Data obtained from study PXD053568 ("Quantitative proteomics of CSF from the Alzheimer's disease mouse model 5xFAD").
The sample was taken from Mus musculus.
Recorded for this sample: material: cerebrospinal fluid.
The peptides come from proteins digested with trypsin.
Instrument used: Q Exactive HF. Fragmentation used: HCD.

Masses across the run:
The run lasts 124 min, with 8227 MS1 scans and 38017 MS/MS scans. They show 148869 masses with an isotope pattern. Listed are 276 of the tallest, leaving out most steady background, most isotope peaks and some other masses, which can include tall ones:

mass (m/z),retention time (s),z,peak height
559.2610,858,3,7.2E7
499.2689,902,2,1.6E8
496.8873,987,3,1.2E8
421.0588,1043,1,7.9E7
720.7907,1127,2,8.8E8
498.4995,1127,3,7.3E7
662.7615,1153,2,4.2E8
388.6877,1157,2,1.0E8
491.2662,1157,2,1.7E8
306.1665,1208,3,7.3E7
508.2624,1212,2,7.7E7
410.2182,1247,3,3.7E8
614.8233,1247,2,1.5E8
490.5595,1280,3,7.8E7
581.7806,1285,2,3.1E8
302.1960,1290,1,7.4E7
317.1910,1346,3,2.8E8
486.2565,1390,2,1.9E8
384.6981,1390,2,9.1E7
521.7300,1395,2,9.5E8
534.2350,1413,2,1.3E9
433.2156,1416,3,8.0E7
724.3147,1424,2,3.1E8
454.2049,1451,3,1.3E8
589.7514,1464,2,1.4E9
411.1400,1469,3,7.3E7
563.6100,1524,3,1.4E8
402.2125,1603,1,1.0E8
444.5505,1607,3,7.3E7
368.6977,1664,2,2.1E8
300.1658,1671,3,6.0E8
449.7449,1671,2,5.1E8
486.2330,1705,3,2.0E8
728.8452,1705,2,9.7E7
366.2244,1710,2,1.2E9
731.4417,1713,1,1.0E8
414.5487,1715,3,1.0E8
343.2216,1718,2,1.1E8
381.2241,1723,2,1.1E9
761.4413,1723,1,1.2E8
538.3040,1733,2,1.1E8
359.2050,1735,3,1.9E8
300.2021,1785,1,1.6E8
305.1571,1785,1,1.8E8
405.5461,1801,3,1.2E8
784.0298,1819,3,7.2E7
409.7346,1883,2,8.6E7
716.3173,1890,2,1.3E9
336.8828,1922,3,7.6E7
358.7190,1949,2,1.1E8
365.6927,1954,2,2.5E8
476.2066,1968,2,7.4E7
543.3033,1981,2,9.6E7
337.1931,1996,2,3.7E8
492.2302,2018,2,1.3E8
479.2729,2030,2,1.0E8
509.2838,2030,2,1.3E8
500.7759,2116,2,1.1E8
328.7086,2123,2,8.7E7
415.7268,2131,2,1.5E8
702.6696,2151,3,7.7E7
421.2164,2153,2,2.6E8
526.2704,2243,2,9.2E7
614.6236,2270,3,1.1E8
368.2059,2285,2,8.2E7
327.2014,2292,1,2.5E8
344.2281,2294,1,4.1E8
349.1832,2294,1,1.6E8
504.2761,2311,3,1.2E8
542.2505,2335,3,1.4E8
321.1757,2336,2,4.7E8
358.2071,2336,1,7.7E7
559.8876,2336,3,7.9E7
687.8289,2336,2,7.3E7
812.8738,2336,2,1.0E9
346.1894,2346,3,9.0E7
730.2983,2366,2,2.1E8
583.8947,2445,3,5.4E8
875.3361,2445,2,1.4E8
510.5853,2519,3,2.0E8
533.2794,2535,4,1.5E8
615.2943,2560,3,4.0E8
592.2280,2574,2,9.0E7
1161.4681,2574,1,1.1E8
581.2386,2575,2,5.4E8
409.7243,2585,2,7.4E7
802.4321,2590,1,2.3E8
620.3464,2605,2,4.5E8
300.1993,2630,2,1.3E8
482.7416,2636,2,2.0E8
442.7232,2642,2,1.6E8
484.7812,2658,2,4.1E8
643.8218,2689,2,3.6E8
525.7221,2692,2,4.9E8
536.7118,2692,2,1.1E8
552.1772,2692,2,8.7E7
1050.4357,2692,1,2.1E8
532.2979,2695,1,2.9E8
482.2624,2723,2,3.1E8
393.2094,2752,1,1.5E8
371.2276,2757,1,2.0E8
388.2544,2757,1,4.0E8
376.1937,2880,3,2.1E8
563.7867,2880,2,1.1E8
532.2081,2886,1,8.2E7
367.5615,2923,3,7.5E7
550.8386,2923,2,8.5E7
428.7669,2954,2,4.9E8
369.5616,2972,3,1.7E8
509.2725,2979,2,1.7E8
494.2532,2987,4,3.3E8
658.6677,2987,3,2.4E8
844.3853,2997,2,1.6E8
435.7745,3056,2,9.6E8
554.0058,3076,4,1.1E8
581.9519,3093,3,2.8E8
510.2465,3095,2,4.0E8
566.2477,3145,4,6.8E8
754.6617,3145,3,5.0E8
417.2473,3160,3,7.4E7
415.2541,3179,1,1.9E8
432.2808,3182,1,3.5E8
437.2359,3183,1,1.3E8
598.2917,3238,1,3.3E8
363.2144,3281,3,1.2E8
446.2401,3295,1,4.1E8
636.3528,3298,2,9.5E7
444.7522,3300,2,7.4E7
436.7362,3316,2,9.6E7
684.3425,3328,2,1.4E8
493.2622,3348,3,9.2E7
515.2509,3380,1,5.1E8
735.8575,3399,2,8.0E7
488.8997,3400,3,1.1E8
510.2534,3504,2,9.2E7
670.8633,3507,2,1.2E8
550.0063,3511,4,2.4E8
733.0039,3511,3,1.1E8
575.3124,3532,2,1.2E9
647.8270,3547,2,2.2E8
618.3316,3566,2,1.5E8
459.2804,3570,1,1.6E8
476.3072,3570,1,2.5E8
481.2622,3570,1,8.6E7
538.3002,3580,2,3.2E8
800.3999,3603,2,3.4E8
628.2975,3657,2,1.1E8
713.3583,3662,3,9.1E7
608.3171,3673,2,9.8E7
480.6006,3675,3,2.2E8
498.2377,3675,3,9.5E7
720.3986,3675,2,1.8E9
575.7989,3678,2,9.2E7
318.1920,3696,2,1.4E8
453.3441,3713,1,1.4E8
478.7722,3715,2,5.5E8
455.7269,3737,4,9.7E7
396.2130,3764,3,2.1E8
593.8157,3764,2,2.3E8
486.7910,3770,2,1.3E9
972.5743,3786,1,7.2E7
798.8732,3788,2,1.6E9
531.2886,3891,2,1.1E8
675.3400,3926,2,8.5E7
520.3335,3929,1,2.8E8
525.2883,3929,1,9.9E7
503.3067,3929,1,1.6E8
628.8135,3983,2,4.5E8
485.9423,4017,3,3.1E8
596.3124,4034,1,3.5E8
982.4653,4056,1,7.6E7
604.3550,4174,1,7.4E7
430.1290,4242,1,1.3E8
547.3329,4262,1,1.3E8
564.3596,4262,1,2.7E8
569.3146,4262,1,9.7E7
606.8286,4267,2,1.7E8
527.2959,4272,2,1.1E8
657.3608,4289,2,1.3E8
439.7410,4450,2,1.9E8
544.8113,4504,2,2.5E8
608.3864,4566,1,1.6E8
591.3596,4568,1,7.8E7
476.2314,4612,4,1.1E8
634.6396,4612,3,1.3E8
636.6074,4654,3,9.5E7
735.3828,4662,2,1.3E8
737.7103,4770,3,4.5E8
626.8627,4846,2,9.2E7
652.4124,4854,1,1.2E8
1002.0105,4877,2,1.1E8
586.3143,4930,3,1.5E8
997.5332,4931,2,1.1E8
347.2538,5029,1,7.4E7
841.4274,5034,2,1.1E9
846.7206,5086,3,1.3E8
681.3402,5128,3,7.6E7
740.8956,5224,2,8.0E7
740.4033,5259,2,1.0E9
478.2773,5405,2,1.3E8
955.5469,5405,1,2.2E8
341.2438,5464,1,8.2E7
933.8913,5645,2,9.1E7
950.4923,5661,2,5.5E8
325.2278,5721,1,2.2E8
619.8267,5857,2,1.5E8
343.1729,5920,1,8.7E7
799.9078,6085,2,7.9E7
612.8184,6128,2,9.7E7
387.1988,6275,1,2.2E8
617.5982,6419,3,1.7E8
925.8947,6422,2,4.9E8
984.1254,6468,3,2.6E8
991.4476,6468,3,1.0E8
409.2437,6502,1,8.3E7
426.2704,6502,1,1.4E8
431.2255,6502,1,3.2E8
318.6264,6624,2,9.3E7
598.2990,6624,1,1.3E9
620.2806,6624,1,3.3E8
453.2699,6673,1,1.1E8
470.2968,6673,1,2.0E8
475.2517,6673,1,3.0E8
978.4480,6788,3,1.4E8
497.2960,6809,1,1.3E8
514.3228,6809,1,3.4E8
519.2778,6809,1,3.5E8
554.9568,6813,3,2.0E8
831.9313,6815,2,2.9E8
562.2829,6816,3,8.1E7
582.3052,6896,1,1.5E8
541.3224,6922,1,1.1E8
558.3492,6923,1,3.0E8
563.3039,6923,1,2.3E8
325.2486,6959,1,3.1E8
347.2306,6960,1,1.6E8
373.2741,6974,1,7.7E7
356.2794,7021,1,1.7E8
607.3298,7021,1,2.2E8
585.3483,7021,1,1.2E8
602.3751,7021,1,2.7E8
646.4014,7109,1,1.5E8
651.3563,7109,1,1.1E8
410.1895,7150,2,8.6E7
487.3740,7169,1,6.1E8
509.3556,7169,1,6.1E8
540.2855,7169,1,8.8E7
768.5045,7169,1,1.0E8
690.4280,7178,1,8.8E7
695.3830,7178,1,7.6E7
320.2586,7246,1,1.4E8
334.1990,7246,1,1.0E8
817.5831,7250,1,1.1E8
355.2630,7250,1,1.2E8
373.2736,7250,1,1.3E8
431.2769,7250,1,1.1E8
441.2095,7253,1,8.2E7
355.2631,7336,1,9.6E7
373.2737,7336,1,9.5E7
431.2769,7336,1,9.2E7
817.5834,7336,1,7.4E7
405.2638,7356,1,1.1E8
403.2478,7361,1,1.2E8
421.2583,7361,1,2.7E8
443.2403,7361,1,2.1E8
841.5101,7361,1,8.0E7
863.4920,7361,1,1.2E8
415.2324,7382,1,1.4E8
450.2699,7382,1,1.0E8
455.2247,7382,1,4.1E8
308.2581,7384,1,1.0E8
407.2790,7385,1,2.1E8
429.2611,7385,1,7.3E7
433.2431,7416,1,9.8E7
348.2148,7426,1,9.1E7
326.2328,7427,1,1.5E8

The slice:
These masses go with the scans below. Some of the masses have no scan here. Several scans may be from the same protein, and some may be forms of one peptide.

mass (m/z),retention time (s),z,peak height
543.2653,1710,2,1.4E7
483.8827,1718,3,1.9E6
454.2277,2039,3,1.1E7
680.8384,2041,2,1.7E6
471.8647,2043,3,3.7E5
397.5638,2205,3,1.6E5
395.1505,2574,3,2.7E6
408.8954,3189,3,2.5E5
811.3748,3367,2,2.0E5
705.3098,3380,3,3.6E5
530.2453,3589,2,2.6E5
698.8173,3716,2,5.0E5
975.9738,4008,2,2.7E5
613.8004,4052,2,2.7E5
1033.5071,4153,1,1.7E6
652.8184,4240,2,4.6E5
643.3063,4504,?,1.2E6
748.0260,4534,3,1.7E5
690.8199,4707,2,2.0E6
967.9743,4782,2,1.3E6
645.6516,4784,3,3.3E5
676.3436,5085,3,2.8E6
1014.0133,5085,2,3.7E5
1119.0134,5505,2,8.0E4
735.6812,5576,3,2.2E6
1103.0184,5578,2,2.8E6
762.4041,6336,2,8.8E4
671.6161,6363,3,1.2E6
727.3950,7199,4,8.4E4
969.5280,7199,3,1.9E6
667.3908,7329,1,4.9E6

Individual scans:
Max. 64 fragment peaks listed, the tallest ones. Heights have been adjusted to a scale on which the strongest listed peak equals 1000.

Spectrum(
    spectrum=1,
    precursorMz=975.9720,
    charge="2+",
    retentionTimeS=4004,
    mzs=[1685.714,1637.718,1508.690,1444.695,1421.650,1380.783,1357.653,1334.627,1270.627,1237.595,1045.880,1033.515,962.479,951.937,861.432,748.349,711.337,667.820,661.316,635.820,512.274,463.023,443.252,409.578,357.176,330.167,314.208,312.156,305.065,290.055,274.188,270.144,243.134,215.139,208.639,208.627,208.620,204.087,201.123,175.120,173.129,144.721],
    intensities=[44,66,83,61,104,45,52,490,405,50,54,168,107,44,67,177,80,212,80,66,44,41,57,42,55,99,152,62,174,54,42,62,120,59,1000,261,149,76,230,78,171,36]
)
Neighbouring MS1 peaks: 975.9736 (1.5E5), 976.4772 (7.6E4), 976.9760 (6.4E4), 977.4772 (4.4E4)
Fragment assignments: a2 (173.13), y1 (175.12), b2 (201.12), TL internal (215.14), LE internal (243.13), y2 (274.19), LES-H2O internal (312.16), b3 (314.21), LES internal (330.17), b4 (443.25), b5-H2O (512.27), y12-CH4SO^2 (635.82), y5 (661.32), y12^2 (667.82), y13^2 (711.34), y6 (748.35), y7 (861.43), y8 (962.48), y9 (1033.52), y12-CH4SO (1270.63), y12 (1334.63), y13-CH4SO (1357.65), y13 (1421.65), y14-CH4SO (1444.70), y14 (1508.69), y15 (1637.72)
Call: SILESSPGM[Oxidation]ATLSEEEVR [0.99]
From: Calcitonin (Calca, P70160)

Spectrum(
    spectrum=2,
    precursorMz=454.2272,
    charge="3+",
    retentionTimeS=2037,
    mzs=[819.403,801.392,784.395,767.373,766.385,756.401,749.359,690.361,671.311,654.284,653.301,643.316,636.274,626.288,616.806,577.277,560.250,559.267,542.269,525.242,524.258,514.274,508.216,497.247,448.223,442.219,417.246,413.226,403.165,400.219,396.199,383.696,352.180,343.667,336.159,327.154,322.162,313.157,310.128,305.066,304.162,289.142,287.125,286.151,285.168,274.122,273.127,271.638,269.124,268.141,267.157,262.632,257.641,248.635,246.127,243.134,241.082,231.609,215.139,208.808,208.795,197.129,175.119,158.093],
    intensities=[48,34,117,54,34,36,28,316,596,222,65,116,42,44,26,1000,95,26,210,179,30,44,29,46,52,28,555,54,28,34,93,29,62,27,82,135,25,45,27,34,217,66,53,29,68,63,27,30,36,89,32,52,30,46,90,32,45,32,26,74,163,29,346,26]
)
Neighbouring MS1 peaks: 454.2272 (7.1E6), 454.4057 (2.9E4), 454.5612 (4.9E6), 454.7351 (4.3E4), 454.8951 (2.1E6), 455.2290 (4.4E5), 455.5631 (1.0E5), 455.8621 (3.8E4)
Fragment assignments: y1-NH3 (158.09), y1 (175.12), EL-CO internal (215.14), EL internal (243.13), LC[Carbamidomethyl]-CO internal (246.13), b4-H2O^2 (262.63), b2-H2O (267.16), b2-NH3 (268.14), b4^2 (271.64), LC[Carbamidomethyl] internal (274.12), b2 (285.17), y2-H2O (286.15), y4^2 (289.14), y2 (304.16), b5-H2O^2 (327.15), b5^2 (336.16), b6-H2O^2 (383.70), b3-NH3 (396.20), y3-NH3 (400.22), ELC[Carbamidomethyl] internal (403.17), b3 (413.23), y3 (417.25), prec-H2O^3 (448.22), a4 (514.27), b4-H2O (524.26), b4-NH3 (525.24), b4 (542.27), y4-H2O (559.27), y4-NH3 (560.25), y4 (577.28), y9^2 (616.81), a5 (643.32), b5-H2O (653.30), b5-NH3 (654.28), b5 (671.31), y5 (690.36), a6 (756.40), b6-H2O (766.39), b6-NH3 (767.37), b6 (784.40), y6-H2O (801.39), y6 (819.40)
Call: QRQEELC[Carbamidomethyl]LER [0.99]
From: Retinol-binding protein 4 (Rbp4, Q00724)

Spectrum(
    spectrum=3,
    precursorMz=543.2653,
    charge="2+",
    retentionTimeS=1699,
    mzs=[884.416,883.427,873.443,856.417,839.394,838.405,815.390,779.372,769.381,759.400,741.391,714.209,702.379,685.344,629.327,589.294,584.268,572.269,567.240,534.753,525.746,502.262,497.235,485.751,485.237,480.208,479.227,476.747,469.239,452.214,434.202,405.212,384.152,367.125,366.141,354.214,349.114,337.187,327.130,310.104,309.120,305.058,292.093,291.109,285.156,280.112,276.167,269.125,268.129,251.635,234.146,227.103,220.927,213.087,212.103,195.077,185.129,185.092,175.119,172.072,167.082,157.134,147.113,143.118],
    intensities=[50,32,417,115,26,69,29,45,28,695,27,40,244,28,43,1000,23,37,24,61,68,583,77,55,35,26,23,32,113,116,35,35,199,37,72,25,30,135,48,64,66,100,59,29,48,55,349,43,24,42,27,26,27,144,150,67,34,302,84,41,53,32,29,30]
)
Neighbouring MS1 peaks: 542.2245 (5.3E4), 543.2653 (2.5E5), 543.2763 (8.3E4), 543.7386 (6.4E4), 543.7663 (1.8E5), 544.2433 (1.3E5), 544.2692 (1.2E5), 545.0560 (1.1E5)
Fragment assignments: NG internal (172.07), y1 (175.12), a2 (185.09), b2-H2O (195.08), PN internal (212.10), b2 (213.09), PE internal (227.10), PNG internal (269.13), y2 (276.17), NGL internal (285.16), b3-H2O (309.12), b3-NH3 (310.10), b3 (327.13), b4-H2O (366.14), b4-NH3 (367.13), b4 (384.15), y3 (405.21), a5 (469.24), y9-H2O^2 (476.75), b5-H2O (479.23), b5-NH3 (480.21), y4-NH3 (485.24), y9^2 (485.75), b5 (497.24), y4 (502.26), prec-NH3^2 (534.75), b6-NH3 (567.24), y5-NH3 (572.27), b6 (584.27), y5 (589.29), y6 (702.38), y7-H2O (741.39), y7 (759.40), y8-NH3 (856.42), y8 (873.44)
Call: DPNGLSPETR [0.99]
From: Retinol-binding protein 4 (Rbp4, Q00724)

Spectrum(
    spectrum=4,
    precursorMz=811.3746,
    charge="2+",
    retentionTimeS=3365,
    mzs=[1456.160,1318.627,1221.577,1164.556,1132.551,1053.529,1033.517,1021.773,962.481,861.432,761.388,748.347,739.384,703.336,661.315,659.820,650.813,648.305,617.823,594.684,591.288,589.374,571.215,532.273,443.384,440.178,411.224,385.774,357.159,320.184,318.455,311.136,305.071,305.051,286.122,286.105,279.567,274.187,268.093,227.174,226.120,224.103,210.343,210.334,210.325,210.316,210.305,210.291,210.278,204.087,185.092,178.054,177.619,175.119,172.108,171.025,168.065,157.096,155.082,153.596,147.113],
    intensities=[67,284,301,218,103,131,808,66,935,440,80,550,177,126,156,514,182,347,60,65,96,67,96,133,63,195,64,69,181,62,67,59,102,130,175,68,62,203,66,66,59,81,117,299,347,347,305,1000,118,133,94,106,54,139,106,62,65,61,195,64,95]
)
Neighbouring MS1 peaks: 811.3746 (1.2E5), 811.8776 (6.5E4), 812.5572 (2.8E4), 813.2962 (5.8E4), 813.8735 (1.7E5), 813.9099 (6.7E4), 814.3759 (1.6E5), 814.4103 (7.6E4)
Relative to scan 1, the neutral mass is about 329.19 Da lighter. Recurring here: scan 1's y1, y2, y5, y6, y7, y8 and y9.
Fragment assignments: PG internal (155.08), SP-CO internal (157.10), y1 (175.12), SP internal (185.09), y2 (274.19), b3-H2O (286.11), PGM internal (286.12), PGMA internal (357.16), b5-H2O (440.18), y4 (532.27), b6-H2O (571.22), y12-H2O^2 (650.81), y12^2 (659.82), y5 (661.32), y13^2 (703.34), y6 (748.35), y7 (861.43), y8 (962.48), y9 (1033.52), y10 (1164.56), y11 (1221.58), y12 (1318.63)
Call: ESSPGMATLSEEEVR [0.99]
From: Calcitonin (Calca, P70160)

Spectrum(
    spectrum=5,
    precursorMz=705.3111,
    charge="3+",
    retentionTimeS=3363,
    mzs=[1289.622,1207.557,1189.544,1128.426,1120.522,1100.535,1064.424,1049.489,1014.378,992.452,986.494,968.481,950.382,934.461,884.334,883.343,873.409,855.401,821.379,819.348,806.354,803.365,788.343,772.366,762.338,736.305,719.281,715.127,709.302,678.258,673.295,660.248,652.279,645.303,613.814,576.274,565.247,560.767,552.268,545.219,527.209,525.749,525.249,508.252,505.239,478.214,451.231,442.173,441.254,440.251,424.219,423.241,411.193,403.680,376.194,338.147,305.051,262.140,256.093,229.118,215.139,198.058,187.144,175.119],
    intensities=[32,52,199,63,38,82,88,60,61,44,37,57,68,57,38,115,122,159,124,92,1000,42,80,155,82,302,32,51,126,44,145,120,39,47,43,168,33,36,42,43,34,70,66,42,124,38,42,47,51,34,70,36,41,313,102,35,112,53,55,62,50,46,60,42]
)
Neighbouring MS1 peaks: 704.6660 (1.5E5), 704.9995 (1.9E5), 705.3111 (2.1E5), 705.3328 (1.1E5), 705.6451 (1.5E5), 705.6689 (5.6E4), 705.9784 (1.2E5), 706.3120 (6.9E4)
Fragment assignments: y1 (175.12), y3 (376.19), y7^2 (442.17), y4 (505.24), y5 (576.27), a6 (645.30), b6 (673.30), y6-NH3 (719.28), y6 (736.31), y13-NH3^2 (762.34), b7 (772.37), y7-CH4SO (819.35), b8-H2O (855.40), b8 (873.41), y7 (883.34), y8-CH4SO (950.38), b9-H2O (968.48), b9 (986.49), y8 (1014.38), y9-CH4SO (1064.42), b10 (1100.54), y9 (1128.43)
Call: TYHDGVVTINMM[Oxidation]C[Carbamidomethyl]AESNR [0.98]
From: Complement factor D (Cfd, P03953)

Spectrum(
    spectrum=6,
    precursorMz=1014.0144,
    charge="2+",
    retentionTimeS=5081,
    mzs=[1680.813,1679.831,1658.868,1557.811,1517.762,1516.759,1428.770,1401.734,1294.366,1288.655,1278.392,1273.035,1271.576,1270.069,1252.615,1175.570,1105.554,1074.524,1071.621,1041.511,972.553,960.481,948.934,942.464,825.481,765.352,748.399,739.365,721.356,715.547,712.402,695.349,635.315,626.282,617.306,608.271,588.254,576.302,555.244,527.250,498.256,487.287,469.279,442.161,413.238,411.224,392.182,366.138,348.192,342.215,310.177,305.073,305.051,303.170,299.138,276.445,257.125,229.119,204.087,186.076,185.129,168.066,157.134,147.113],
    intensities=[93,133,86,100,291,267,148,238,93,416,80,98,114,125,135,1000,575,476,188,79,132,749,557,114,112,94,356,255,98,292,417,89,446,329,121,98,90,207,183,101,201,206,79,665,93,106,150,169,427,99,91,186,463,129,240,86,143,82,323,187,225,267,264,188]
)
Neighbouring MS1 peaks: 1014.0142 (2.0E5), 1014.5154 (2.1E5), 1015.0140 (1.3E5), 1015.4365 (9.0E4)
Fragment assignments: y1 (147.11), a2 (157.13), b2 (185.13), DL internal (229.12), y2 (310.18), b3 (348.19), YDL internal (392.18), y3 (411.22), YYD internal (442.16), y4 (498.26), LYYD internal (555.24), b5-H2O (608.27), y5-H2O (617.31), b5 (626.28), y5 (635.32), b6-H2O (721.36), b6 (739.37), y6 (748.40), y8-H2O (942.46), y8 (960.48), y9 (1074.52), y10 (1175.57), y11 (1288.66), y12 (1401.73), y13 (1516.76), y13 isotope (1517.76), y14 (1679.83)
Call: ALYYDLITNPDIHSTYK [0.99]
From: Pigment epithelium-derived factor (Serpinf1, P97298)

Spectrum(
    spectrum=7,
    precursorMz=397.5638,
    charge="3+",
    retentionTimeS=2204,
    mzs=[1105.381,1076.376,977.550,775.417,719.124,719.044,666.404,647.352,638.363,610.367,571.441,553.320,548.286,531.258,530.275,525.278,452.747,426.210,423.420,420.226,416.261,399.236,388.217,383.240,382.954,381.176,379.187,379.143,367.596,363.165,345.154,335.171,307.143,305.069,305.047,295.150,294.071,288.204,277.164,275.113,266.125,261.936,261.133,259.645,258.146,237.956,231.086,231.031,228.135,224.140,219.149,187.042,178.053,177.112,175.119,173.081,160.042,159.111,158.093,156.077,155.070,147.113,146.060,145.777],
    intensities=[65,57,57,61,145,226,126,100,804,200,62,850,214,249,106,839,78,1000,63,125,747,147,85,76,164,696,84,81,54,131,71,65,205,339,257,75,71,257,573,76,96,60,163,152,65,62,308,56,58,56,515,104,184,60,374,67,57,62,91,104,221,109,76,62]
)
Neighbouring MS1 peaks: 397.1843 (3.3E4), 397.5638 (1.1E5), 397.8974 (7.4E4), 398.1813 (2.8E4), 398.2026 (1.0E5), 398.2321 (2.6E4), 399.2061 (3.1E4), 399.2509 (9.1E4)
Fragment assignments: y1-NH3 (158.09), y1 (175.12), HQ internal (266.13), y4^2 (277.16), y2 (288.20), y6^2 (383.24), b6^2 (388.22), y3-NH3 (399.24), y3 (416.26), b3 (426.21), b4 (525.28), y4 (553.32), a5 (610.37), b5 (638.36), y5 (666.40), b6 (775.42), y8 (977.55)
Call: [Carbamidomethyl]-RPDVLHQLR [0.80]; else something unlisted [0.20]
From: Complement factor D (Cfd, P03953), if the peptide is right

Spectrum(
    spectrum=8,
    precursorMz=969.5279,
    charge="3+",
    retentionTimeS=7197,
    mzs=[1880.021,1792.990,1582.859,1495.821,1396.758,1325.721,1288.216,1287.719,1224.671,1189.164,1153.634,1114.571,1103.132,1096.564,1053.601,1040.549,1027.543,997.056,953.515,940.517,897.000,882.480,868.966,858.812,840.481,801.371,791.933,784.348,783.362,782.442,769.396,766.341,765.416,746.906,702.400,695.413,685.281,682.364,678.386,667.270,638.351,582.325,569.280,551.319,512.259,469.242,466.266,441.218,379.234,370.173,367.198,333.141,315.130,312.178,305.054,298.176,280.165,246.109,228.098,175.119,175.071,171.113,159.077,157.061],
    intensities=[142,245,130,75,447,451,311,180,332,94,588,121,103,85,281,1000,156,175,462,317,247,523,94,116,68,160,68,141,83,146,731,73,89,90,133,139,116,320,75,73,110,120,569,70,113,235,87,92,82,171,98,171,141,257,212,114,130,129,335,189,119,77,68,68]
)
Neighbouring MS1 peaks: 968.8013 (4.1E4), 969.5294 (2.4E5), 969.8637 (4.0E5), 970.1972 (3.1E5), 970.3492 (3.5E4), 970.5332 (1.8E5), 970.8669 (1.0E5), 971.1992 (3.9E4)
Fragment assignments: b2-H2O (157.06), SA internal (159.08), VA internal (171.11), b2 (175.07), y1 (175.12), b3-H2O (228.10), b3 (246.11), LSP-H2O internal (280.17), LSP internal (298.18), y2 (312.18), b4-H2O (315.13), b4 (333.14), PTGN internal (370.17), y3 (441.22), PTGNV internal (469.24), y4 (512.26), y5 (569.28), PTGNVL internal (582.33), y6 (682.36), b8-NH3 (685.28), y7 (769.40), b9-H2O (783.36), b9-NH3 (784.35), y16^2 (791.93), b9 (801.37), y8 (882.48), y18^2 (897.00), y19^2 (940.52), y9 (953.52), y20^2 (997.06), b11 (1027.54), y10 (1040.55), y21^2 (1053.60), b12-H2O (1096.56), y22^2 (1103.13), b12 (1114.57), y11 (1153.63), y12 (1224.67), y26^2 (1287.72), y26^2 isotope (1288.22), y13 (1325.72), y14 (1396.76), y15 (1495.82), y16 (1582.86), y18 (1792.99), y19 (1880.02)
Call: SSASPTGNVLLSPLSVATALSALSLGAEHR [0.99]
From: Pigment epithelium-derived factor (Serpinf1, P97298)

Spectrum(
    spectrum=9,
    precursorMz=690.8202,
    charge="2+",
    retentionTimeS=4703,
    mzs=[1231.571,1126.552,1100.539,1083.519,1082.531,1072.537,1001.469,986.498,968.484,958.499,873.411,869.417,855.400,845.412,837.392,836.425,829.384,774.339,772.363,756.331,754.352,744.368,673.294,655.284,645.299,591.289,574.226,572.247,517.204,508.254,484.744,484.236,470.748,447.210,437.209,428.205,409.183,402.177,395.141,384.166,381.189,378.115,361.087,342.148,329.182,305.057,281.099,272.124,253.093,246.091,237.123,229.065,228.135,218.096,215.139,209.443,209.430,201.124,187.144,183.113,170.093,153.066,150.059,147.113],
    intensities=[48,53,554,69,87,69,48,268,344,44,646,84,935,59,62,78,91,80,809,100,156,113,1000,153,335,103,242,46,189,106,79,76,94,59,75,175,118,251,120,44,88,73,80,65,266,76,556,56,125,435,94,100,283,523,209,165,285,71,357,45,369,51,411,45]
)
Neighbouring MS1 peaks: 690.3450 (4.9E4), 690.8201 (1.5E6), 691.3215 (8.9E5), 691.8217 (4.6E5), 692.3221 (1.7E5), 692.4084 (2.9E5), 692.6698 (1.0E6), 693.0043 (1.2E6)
Compared with scan 5, this peptide measures about 733.29 Da lighter. Shared peaks include that scan's b6, b7, b8, b9 and b10. Moved by the same mass: scan 5's y7 to 150.06 (y1 here), y8 to 281.10 (y2 here), y9 to 395.14 (y3 here).
Fragment assignments: y1 (150.06), VT-H2O internal (183.11), TI-CO internal (187.14), VT internal (201.12), TI internal (215.14), NM-CO internal (218.10), IN internal (228.14), a2 (237.12), NM internal (246.09), HD internal (253.09), DGV internal (272.12), y2 (281.10), TIN internal (329.18), y3-NH3 (378.12), b3-H2O (384.17), y3 (395.14), b3 (402.18), HDGV internal (409.18), b8-H2O^2 (428.21), b8^2 (437.21), b9-H2O^2 (484.74), b4 (517.20), b5 (574.23), a6 (645.30), b6-H2O (655.28), b6 (673.29), a7 (744.37), b7-H2O (754.35), b7 (772.36), a8 (845.41), b8-H2O (855.40), b8 (873.41), a9 (958.50), b9-H2O (968.48), b9 (986.50), a10 (1072.54), b10-H2O (1082.53), b10-NH3 (1083.52), b10 (1100.54), b11 (1231.57)
Call: TYHDGVVTINMM [0.99]
From: Complement factor D (Cfd, P03953)

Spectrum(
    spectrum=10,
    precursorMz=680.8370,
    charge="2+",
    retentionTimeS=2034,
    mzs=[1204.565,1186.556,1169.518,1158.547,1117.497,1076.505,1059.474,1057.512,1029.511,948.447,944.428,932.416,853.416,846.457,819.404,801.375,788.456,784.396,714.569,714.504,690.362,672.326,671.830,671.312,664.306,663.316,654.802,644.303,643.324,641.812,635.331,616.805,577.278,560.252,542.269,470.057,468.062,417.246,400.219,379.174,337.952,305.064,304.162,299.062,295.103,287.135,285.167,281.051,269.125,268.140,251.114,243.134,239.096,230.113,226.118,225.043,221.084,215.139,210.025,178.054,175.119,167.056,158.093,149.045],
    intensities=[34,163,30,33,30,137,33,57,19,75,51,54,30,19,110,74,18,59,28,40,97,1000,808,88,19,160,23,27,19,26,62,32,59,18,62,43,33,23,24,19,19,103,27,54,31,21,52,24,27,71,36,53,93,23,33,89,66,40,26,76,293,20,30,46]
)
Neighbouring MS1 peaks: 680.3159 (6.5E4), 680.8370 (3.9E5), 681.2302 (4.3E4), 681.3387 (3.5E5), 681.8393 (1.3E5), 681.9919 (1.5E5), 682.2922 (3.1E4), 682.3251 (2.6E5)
Same neutral mass as scan 2, at another charge and at about the same time. The peaks in common include scan 2's b6, y1, y2, y3, y4, y5, y6 and y9^2.
Fragment assignments: y1-NH3 (158.09), y1 (175.12), EL-CO internal (215.14), EL internal (243.13), b2-NH3 (268.14), b2 (285.17), y2-NH3 (287.14), y2 (304.16), y3-NH3 (400.22), y3 (417.25), b4 (542.27), y4-NH3 (560.25), y4 (577.28), y9^2 (616.81), b5 (671.31), prec-H2O^2 (671.83), prec-NH3^2 (672.33), y5 (690.36), b6 (784.40), y6 (819.40), b7 (944.43), y7 (948.45), a8 (1029.51), b8 (1057.51), y8-NH3 (1059.47), y8 (1076.51), b9-NH3 (1169.52), b9 (1186.56)
Call: QRQEELC[Carbamidomethyl]LER [0.99]
From: Retinol-binding protein 4 (Rbp4, Q00724)

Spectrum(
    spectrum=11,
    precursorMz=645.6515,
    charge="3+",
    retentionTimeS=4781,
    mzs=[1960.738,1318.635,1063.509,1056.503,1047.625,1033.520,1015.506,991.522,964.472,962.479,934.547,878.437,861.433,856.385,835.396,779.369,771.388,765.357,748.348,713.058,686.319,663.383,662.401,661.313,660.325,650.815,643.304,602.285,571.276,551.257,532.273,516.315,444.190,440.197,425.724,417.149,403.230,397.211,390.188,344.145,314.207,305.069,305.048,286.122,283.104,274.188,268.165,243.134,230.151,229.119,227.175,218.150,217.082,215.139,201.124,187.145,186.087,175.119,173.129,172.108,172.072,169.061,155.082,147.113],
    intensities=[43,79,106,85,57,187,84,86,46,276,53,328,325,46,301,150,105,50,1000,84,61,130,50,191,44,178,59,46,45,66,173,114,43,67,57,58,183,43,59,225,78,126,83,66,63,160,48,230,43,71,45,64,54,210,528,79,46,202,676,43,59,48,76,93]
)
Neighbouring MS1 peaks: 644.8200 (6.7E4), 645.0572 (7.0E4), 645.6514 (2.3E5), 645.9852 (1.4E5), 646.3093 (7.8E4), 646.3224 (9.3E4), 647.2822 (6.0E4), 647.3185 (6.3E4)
Relative to scan 1, this peptide measures about 16.00 Da lighter. The peaks in common include scan 1's b3, y1, y2, y5, y6, y7, y8 and y9. Shifted by that mass: scan 1's y12 to 1318.64.
Fragment assignments: PG internal (155.08), a2 (173.13), y1 (175.12), TL-CO internal (187.15), b2 (201.12), TL internal (215.14), ES internal (217.08), IL internal (227.18), EV internal (229.12), LE internal (243.13), y2 (274.19), PGM internal (286.12), b3 (314.21), y3 (403.23), y4 (532.27), y11-H2O^2 (602.29), y5-H2O (643.30), y12-H2O^2 (650.82), y5 (661.31), y6 (748.35), b8 (771.39), y7 (861.43), y8 (962.48), y9-H2O (1015.51), y9 (1033.52), b11-H2O (1056.50), y12 (1318.64)
Call: SILESSPGMATLSEEEVR [0.99]
From: Calcitonin (Calca, P70160)

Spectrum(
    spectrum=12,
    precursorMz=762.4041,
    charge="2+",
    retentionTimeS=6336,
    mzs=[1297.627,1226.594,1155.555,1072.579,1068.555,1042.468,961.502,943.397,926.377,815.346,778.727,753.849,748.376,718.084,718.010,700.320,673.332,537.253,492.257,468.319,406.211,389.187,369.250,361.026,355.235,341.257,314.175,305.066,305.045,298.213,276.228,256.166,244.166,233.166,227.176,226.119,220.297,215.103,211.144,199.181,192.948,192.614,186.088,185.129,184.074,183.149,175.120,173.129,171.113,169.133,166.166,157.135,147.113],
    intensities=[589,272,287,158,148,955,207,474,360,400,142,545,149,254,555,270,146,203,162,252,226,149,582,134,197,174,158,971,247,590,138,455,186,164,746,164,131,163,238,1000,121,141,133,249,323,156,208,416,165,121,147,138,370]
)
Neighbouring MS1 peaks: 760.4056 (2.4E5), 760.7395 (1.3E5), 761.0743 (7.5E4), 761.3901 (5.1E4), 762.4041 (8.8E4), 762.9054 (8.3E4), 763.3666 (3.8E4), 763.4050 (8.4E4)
Fragment assignments: y1 (147.11), LA-CO internal (157.14), LA internal (185.13), a2 (199.18), b2 (227.18), LAA internal (256.17), b3 (298.21), a4 (341.26), AALV internal (355.24), b4 (369.25), y3-NH3 (389.19), y3 (406.21), y4 (537.25), y5 (700.32), y6 (815.35), y7-NH3 (926.38), y7 (943.40), y8 (1042.47), y9 (1155.56), y10 (1226.59), y11 (1297.63)
Call: LLAALVQDYMQMK [0.99]
From: Calcitonin (Calca, P70160)

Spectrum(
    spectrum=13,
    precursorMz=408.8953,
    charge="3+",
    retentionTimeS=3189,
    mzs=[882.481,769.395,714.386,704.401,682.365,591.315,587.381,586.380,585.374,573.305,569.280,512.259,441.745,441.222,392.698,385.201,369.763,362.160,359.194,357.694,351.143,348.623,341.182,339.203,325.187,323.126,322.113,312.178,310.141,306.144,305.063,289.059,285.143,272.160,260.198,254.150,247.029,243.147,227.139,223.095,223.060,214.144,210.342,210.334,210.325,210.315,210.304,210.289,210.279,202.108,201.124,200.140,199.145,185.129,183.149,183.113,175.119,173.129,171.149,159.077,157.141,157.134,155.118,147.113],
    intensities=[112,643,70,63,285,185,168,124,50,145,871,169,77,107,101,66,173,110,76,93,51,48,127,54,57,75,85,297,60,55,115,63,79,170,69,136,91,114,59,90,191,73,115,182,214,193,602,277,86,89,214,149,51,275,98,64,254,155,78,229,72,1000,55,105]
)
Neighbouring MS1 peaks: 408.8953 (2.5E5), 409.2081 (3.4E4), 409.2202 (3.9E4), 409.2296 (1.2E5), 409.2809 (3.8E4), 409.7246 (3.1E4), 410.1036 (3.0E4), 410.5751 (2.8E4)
Compared with scan 8, this peptide measures about 1681.90 Da lighter. Shared peaks include scan 8's y1, y2, y3, y4, y5, y6, y7 and y8.
Fragment assignments: a2 (157.13), SA internal (159.08), LS-CO internal (173.13), y1 (175.12), LS-H2O internal (183.11), b2 (185.13), LS internal (201.12), b3-H2O (254.15), b3 (272.16), y5^2 (285.14), y2 (312.18), b4-H2O (325.19), SALS internal (359.19), y7^2 (385.20), y3 (441.22), y8^2 (441.75), y4 (512.26), y5 (569.28), y6 (682.37), y7 (769.40), y8 (882.48)
Call: ALSALSLGAEHR [0.99]
From: Pigment epithelium-derived factor (Serpinf1, P97298)

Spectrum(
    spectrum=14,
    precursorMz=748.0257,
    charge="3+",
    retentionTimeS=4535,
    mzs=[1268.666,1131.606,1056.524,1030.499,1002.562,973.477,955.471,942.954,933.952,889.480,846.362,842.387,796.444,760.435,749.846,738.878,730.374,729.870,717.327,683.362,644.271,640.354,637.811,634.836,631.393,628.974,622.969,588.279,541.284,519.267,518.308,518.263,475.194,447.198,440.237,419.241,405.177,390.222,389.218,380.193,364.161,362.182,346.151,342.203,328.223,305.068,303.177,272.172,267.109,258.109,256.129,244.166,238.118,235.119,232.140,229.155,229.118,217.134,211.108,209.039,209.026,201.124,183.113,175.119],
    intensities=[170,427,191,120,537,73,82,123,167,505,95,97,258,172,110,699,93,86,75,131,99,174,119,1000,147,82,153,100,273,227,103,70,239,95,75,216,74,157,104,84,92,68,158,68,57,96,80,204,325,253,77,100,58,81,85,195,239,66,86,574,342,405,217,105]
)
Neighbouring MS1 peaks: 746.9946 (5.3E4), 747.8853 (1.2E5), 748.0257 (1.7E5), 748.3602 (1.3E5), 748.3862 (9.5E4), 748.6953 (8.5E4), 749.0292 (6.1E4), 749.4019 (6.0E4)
Fragment assignments: y1 (175.12), a2 (201.12), b2-H2O (211.11), b2 (229.12), y2 (232.14), y3 (303.18), y4 (440.24), y5 (541.28), y18^3 (628.97), y6 (640.35), y14-H2O^2 (749.85), y8 (796.44), y18-H2O^2 (933.95), y18^2 (942.95)
Call: EVEPGTLC[Carbamidomethyl]DVAGW[Dioxidation]GVVTHAGR [0.35]; else something unlisted [0.65]
From: Complement factor D (Cfd, P03953), if the peptide is right

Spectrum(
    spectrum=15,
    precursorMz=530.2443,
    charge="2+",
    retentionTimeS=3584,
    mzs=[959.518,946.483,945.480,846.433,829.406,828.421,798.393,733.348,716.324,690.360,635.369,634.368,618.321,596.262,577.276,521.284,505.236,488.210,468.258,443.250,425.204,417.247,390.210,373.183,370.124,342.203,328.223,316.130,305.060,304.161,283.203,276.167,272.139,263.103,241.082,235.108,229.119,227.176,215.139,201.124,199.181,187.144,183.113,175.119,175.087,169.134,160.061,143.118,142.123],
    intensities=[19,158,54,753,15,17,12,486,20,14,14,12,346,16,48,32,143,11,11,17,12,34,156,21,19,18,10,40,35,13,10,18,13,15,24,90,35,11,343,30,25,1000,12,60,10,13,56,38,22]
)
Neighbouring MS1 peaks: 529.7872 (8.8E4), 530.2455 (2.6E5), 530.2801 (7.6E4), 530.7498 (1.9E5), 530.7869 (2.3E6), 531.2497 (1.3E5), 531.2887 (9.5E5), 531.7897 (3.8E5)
Relative to scan 10, the neutral mass is about 301.19 Da lighter. The peaks in common include scan 10's y1, y2, y3, y4 and y5. Moved by the same mass: scan 10's b4 to 241.08 (b2 here), b5 to 370.12 (b3 here).
Fragment assignments: y1 (175.12), b2 (241.08), y2 (304.16), b3 (370.12), y3 (417.25), y4 (577.28), y5 (690.36)
Call: [Gln->pyro-Glu]-QEELC[Carbamidomethyl]LER [0.90]
From: Retinol-binding protein 4 (Rbp4, Q00724)
Looks chimeric with: TLLDIDNTR, 2+, precursor 530.79. Ions: b2 (215.14), y2 (276.17), b3 (328.22), y3 (390.21), b4 (443.25), y4 (505.24), y5 (618.32), y6 (733.35), y7 (846.43), y8 (959.52)

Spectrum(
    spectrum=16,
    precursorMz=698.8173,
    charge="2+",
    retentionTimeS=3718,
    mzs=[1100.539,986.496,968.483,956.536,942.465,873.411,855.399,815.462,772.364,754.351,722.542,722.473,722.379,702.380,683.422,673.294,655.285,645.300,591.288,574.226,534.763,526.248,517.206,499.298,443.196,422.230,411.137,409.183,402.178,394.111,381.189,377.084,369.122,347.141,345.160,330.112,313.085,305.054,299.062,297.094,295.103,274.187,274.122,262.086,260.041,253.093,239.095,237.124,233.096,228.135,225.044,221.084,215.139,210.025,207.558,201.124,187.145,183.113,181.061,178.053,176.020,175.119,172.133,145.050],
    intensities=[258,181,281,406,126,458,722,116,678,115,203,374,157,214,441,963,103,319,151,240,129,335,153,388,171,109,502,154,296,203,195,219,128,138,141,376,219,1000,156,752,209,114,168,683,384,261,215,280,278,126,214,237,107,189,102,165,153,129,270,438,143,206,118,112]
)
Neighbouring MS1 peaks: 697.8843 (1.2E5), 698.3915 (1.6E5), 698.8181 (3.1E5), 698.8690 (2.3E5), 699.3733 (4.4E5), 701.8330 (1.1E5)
Against scan 9, this peptide measures about 15.99 Da heavier. Recurring here: scan 9's b3, b4, b5, b6, b7, b8, b9 and b10. Moved by the same mass: that scan's y2 to 297.09, y3 to 411.14.
Fragment assignments: y2-CH4SO (233.10), a2 (237.12), y2 (297.09), y3-CH4SO (347.14), y3-NH3 (394.11), b3 (402.18), HDGV internal (409.18), y3 (411.14), b4 (517.21), b5 (574.23), a6 (645.30), b6-H2O (655.29), b6 (673.29), b7-H2O (754.35), b7 (772.36), b8-H2O (855.40), b8 (873.41), b9-H2O (968.48), b9 (986.50), b10 (1100.54)
Call: TYHDGVVTINM[Oxidation]M [0.70]; else TYHDGVVTINMM[Oxidation] [0.30]
From: Complement factor D (Cfd, P03953)

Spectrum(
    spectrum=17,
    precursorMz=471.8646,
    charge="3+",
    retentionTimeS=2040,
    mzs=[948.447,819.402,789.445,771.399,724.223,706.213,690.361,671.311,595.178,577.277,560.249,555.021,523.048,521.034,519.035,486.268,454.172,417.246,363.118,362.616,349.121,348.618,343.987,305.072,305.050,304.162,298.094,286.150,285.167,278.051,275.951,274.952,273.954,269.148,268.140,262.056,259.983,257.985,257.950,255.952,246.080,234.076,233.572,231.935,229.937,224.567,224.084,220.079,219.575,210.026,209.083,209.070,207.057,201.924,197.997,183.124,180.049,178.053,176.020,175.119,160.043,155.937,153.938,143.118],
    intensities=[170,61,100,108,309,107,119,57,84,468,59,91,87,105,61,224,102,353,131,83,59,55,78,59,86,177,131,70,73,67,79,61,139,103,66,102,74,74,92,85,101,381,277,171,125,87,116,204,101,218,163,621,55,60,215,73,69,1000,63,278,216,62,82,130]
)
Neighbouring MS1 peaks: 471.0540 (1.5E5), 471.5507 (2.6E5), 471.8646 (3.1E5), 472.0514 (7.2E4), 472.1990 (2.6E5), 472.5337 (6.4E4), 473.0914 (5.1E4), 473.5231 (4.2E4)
Fragment assignments: nothing assigned
Call: unassigned

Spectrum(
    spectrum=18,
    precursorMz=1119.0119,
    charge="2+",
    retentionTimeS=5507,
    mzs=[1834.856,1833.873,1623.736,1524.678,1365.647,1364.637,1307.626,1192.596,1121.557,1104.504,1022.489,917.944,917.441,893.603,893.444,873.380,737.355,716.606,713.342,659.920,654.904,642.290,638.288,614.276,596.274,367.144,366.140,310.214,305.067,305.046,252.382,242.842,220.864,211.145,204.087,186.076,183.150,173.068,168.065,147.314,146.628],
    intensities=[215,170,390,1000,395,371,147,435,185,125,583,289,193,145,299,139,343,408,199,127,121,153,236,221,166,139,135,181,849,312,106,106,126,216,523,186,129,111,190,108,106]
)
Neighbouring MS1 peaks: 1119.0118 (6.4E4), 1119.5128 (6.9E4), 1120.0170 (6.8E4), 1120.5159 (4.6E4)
Fragment assignments: PL-CO internal (183.15), PL internal (211.15), PLV internal (310.21), b7 (614.28), y5 (638.29), PLVC[Carbamidomethyl]GD internal (642.29), b8 (713.34), y6 (737.36), b9 (873.38), y8 (893.44), y17^2 (917.44), y17^2 isotope (917.94), y9 (1022.49), y10 (1121.56), y11 (1192.60), y12 (1307.63), y13 (1364.64), y13 isotope (1365.65), y14 (1524.68), y15 (1623.74), y17 (1833.87)
Call: GDSGSPLVC[Carbamidomethyl]GDAVEGVVTW[Dioxidation]GSR [0.85]; else something unlisted [0.15]
From: Complement factor D (Cfd, P03953)

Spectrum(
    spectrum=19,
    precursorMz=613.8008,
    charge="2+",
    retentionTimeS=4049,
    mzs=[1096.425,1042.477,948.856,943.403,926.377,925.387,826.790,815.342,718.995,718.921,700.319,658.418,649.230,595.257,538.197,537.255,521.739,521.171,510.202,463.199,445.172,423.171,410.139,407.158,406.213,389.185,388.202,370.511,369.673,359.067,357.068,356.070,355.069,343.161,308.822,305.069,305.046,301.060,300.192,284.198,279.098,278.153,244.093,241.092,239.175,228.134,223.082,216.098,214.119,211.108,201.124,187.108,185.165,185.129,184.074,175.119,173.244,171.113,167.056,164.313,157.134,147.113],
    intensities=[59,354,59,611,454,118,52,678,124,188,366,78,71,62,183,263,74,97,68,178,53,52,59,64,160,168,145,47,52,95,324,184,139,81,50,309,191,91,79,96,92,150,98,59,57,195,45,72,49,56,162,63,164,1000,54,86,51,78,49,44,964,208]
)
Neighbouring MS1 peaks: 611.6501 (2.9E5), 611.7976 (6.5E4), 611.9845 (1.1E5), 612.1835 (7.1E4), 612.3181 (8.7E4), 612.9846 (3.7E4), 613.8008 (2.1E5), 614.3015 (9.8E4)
Compared with scan 12, this peptide measures about 297.21 Da lighter. Recurring here: scan 12's y1, y3, y4, y5, y6, y7 and y8.
Fragment assignments: y1 (147.11), a2 (157.13), b2 (185.13), QD-CO internal (216.10), VQ internal (228.13), QD internal (244.09), y2 (278.15), DY internal (279.10), b3 (284.20), VQD internal (343.16), y3-H2O (388.20), y3-NH3 (389.19), y3 (406.21), QDY internal (407.16), DYM internal (410.14), YMQ internal (423.17), y7-H2O^2 (463.20), y8^2 (521.74), y4 (537.26), QDYM internal (538.20), y5 (700.32), y6 (815.34), y7-H2O (925.39), y7-NH3 (926.38), y7 (943.40), y8 (1042.48)
Call: ALVQDYMQMK [0.99]
From: Calcitonin (Calca, P70160)

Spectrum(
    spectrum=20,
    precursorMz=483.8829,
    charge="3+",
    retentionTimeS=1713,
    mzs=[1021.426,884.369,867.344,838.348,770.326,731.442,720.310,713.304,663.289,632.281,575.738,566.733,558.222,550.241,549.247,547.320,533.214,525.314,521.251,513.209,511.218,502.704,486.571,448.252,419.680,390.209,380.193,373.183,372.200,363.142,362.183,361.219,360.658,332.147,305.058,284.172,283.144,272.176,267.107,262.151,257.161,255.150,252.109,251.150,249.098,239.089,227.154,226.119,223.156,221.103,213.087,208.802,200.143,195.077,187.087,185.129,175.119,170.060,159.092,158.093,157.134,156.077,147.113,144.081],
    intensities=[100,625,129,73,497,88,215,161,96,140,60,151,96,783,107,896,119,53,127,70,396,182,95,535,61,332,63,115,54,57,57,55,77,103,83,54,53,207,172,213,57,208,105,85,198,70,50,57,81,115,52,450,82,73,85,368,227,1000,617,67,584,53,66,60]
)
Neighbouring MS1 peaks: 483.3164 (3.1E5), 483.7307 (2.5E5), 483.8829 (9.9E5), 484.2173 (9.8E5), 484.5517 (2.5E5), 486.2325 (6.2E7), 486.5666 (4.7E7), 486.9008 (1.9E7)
Fragment assignments: y1-NH3 (158.09), Imm-W (159.09), y1 (175.12), HN internal (252.11), y2 (262.15), y4-NH3^2 (267.11), a2 (272.18), b5-NH3^2 (332.15), b6-NH3^2 (360.66), IEH-H2O internal (362.18), y3-H2O (372.20), y3-NH3 (373.18), IEH internal (380.19), y3 (390.21), y8-NH3^2 (502.70), y8^2 (511.22), y4-NH3 (533.21), y4 (550.24), y9-H2O^2 (566.73), y9^2 (575.74), y10^2 (632.28), b5-NH3 (663.29), y5 (713.30), b6-NH3 (720.31), y6 (770.33), y7-NH3 (867.34), y7 (884.37), y8 (1021.43)
Call: WIEHNGYC[Carbamidomethyl]QSR [0.99]
From: Retinol-binding protein 4 (Rbp4, Q00724)

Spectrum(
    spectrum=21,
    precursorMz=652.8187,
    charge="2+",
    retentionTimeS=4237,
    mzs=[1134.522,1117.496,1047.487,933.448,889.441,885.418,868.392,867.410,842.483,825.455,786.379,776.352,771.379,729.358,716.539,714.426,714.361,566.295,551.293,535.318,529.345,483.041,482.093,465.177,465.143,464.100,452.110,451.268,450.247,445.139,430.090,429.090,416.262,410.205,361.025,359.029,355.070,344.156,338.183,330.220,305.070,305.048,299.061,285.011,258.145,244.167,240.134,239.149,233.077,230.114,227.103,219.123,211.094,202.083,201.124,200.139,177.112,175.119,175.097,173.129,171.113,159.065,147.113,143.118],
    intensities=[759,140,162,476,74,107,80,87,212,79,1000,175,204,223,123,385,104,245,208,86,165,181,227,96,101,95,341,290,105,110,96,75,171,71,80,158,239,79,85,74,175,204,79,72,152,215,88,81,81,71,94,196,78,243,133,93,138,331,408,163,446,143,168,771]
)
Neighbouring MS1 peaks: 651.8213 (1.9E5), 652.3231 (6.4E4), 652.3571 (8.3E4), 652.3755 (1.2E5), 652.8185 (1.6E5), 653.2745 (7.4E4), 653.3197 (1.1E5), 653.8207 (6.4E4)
Fragment assignments: a2 (143.12), b2 (171.11), y1 (175.12), SN internal (202.08), b3-H2O (240.13), b3 (258.15), y2 (338.18), y3 (451.27), y4 (566.30), y5 (729.36), y6 (786.38), y7 (933.45), y8 (1047.49), y9-NH3 (1117.50), y9 (1134.52)
Call: AVSNFGYDLYR [0.99]
From: Pigment epithelium-derived factor (Serpinf1, P97298)

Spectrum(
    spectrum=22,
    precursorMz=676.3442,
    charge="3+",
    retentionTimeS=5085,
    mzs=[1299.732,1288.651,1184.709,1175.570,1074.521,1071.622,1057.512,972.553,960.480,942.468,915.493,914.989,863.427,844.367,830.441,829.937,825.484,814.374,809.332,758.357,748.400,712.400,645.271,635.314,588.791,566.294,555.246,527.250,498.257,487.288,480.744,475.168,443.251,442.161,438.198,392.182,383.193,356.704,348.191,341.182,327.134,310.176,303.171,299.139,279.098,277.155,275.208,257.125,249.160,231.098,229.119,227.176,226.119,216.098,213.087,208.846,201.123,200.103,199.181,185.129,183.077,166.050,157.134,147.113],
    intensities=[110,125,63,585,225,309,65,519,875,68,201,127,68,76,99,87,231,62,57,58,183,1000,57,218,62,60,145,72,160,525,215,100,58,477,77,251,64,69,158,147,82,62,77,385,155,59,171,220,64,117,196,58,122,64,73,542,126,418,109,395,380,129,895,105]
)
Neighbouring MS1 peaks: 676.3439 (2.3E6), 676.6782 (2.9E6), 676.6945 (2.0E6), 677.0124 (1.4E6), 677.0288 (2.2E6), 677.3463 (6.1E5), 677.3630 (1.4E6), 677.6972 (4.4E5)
Same neutral mass as scan 6, at another charge and at about the same time. Shared peaks include that scan's y2, y4, y5, y6, y8, y9, y10 and y11.
Fragment assignments: y1 (147.11), a2 (157.13), b2 (185.13), y2 (310.18), b3 (348.19), YDL internal (392.18), YYD internal (442.16), DLIT internal (443.25), y8^2 (480.74), y4 (498.26), LYYD internal (555.25), y5 (635.31), y6 (748.40), y7 (863.43), y8-H2O (942.47), y8 (960.48), y9 (1074.52), y10 (1175.57), y11 (1288.65)
Call: ALYYDLITNPDIHSTYK [0.99]
From: Pigment epithelium-derived factor (Serpinf1, P97298)

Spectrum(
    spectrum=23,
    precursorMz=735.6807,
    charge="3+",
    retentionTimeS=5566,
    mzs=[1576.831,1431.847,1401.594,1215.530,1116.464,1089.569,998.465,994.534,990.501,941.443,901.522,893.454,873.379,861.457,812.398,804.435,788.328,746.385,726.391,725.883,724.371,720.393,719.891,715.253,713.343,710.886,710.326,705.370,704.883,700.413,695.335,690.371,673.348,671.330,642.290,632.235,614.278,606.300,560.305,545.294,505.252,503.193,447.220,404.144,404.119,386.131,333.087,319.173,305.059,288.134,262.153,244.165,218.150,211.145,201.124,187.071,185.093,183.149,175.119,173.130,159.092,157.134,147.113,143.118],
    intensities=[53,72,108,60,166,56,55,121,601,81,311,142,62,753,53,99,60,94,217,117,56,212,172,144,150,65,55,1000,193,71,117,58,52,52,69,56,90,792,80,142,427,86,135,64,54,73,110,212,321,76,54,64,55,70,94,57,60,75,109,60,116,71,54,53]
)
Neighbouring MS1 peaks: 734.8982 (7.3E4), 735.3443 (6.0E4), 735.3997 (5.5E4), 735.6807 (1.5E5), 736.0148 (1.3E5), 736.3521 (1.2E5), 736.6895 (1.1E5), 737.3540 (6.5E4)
Compared with scan 18, this peptide measures about 31.99 Da lighter. Recurring here: scan 18's b7, b8 and b9. Shifted by that mass: scan 18's y5 to 606.30, y6 to 705.37, y8 to 861.46, y9 to 990.50, y10 to 1089.57.
Fragment assignments: Imm-W (159.09), VT-CO internal (173.13), y1 (175.12), PL-CO internal (183.15), SP internal (185.09), DA internal (187.07), VT internal (201.12), PL internal (211.15), y2 (262.15), TW internal (288.13), y3 (319.17), C[Carbamidomethyl]GD internal (333.09), b5-H2O (386.13), b5 (404.14), y4 (505.25), y10^2 (545.29), y5 (606.30), b7 (614.28), PLVC[Carbamidomethyl]GD internal (642.29), b8-H2O (695.34), y6 (705.37), b8 (713.34), y7 (804.44), y8 (861.46), b9 (873.38), y9 (990.50), y10 (1089.57), b12 (1116.46), b13 (1215.53), b15 (1401.59)
Call: GDSGSPLVC[Carbamidomethyl]GDAVEGVVTWGSR [0.99]
From: Complement factor D (Cfd, P03953)

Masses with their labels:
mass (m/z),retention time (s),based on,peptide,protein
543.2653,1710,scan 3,DPNGLSPETR,Rbp4
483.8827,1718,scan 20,WIEHNGYC[Carbamidomethyl]QSR,Rbp4
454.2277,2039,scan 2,QRQEELC[Carbamidomethyl]LER,Rbp4
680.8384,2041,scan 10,QRQEELC[Carbamidomethyl]LER,Rbp4
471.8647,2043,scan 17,no label,-
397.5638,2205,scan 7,[Carbamidomethyl]-RPDVLHQLR (uncertain),"Cfd, if the peptide is right"
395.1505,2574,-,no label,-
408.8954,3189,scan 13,ALSALSLGAEHR,Serpinf1
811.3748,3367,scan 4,ESSPGMATLSEEEVR,Calca
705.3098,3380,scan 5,TYHDGVVTINMM[Oxidation]C[Carbamidomethyl]AESNR,Cfd
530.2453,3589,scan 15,[Gln->pyro-Glu]-QEELC[Carbamidomethyl]LER,Rbp4
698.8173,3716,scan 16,TYHDGVVTINM[Oxidation]M (site uncertain),Cfd
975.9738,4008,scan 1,SILESSPGM[Oxidation]ATLSEEEVR,Calca
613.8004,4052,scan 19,ALVQDYMQMK,Calca
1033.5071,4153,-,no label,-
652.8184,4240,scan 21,AVSNFGYDLYR,Serpinf1
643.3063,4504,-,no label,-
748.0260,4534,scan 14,EVEPGTLC[Carbamidomethyl]DVAGW[Dioxidation]GVVTHAGR (only a guess),"Cfd, if the peptide is right"
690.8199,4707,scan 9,TYHDGVVTINMM,Cfd
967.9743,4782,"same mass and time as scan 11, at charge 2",SILESSPGMATLSEEEVR,Calca
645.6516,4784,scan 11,SILESSPGMATLSEEEVR,Calca
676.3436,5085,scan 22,ALYYDLITNPDIHSTYK,Serpinf1
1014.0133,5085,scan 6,ALYYDLITNPDIHSTYK,Serpinf1
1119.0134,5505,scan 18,GDSGSPLVC[Carbamidomethyl]GDAVEGVVTW[Dioxidation]GSR,Cfd
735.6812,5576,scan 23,GDSGSPLVC[Carbamidomethyl]GDAVEGVVTWGSR,Cfd
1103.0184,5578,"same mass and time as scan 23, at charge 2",GDSGSPLVC[Carbamidomethyl]GDAVEGVVTWGSR,Cfd
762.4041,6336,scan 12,LLAALVQDYMQMK,Calca
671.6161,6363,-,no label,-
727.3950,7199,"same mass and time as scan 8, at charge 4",SSASPTGNVLLSPLSVATALSALSLGAEHR,Serpinf1
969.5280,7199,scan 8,SSASPTGNVLLSPLSVATALSALSLGAEHR,Serpinf1
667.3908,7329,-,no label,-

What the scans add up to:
- Scans 1, 4, 11, 12 and 19: 4 peptides of Calcitonin (Calca, P70160). These scans cover residues 30-60 of its 136 residues.
- Scans 2, 3, 10, 15 and 20: 4 peptides of Retinol-binding protein 4 (Rbp4, Q00724). These scans cover residues 158-167, 172-181 and 185-195 of its 201 residues.
- Scans 5, 9, 16, 18 and 23: 3 peptides of Complement factor D (Cfd, P03953). These scans cover residues 184-201 and 207-228 of its 259 residues. Scans 7 and 14 may belong here too.
- Scans 6, 8, 13, 21 and 22: 4 peptides of Pigment epithelium-derived factor (Serpinf1, P97298). These scans cover residues 56-66, 69-98 and 106-122 of its 417 residues.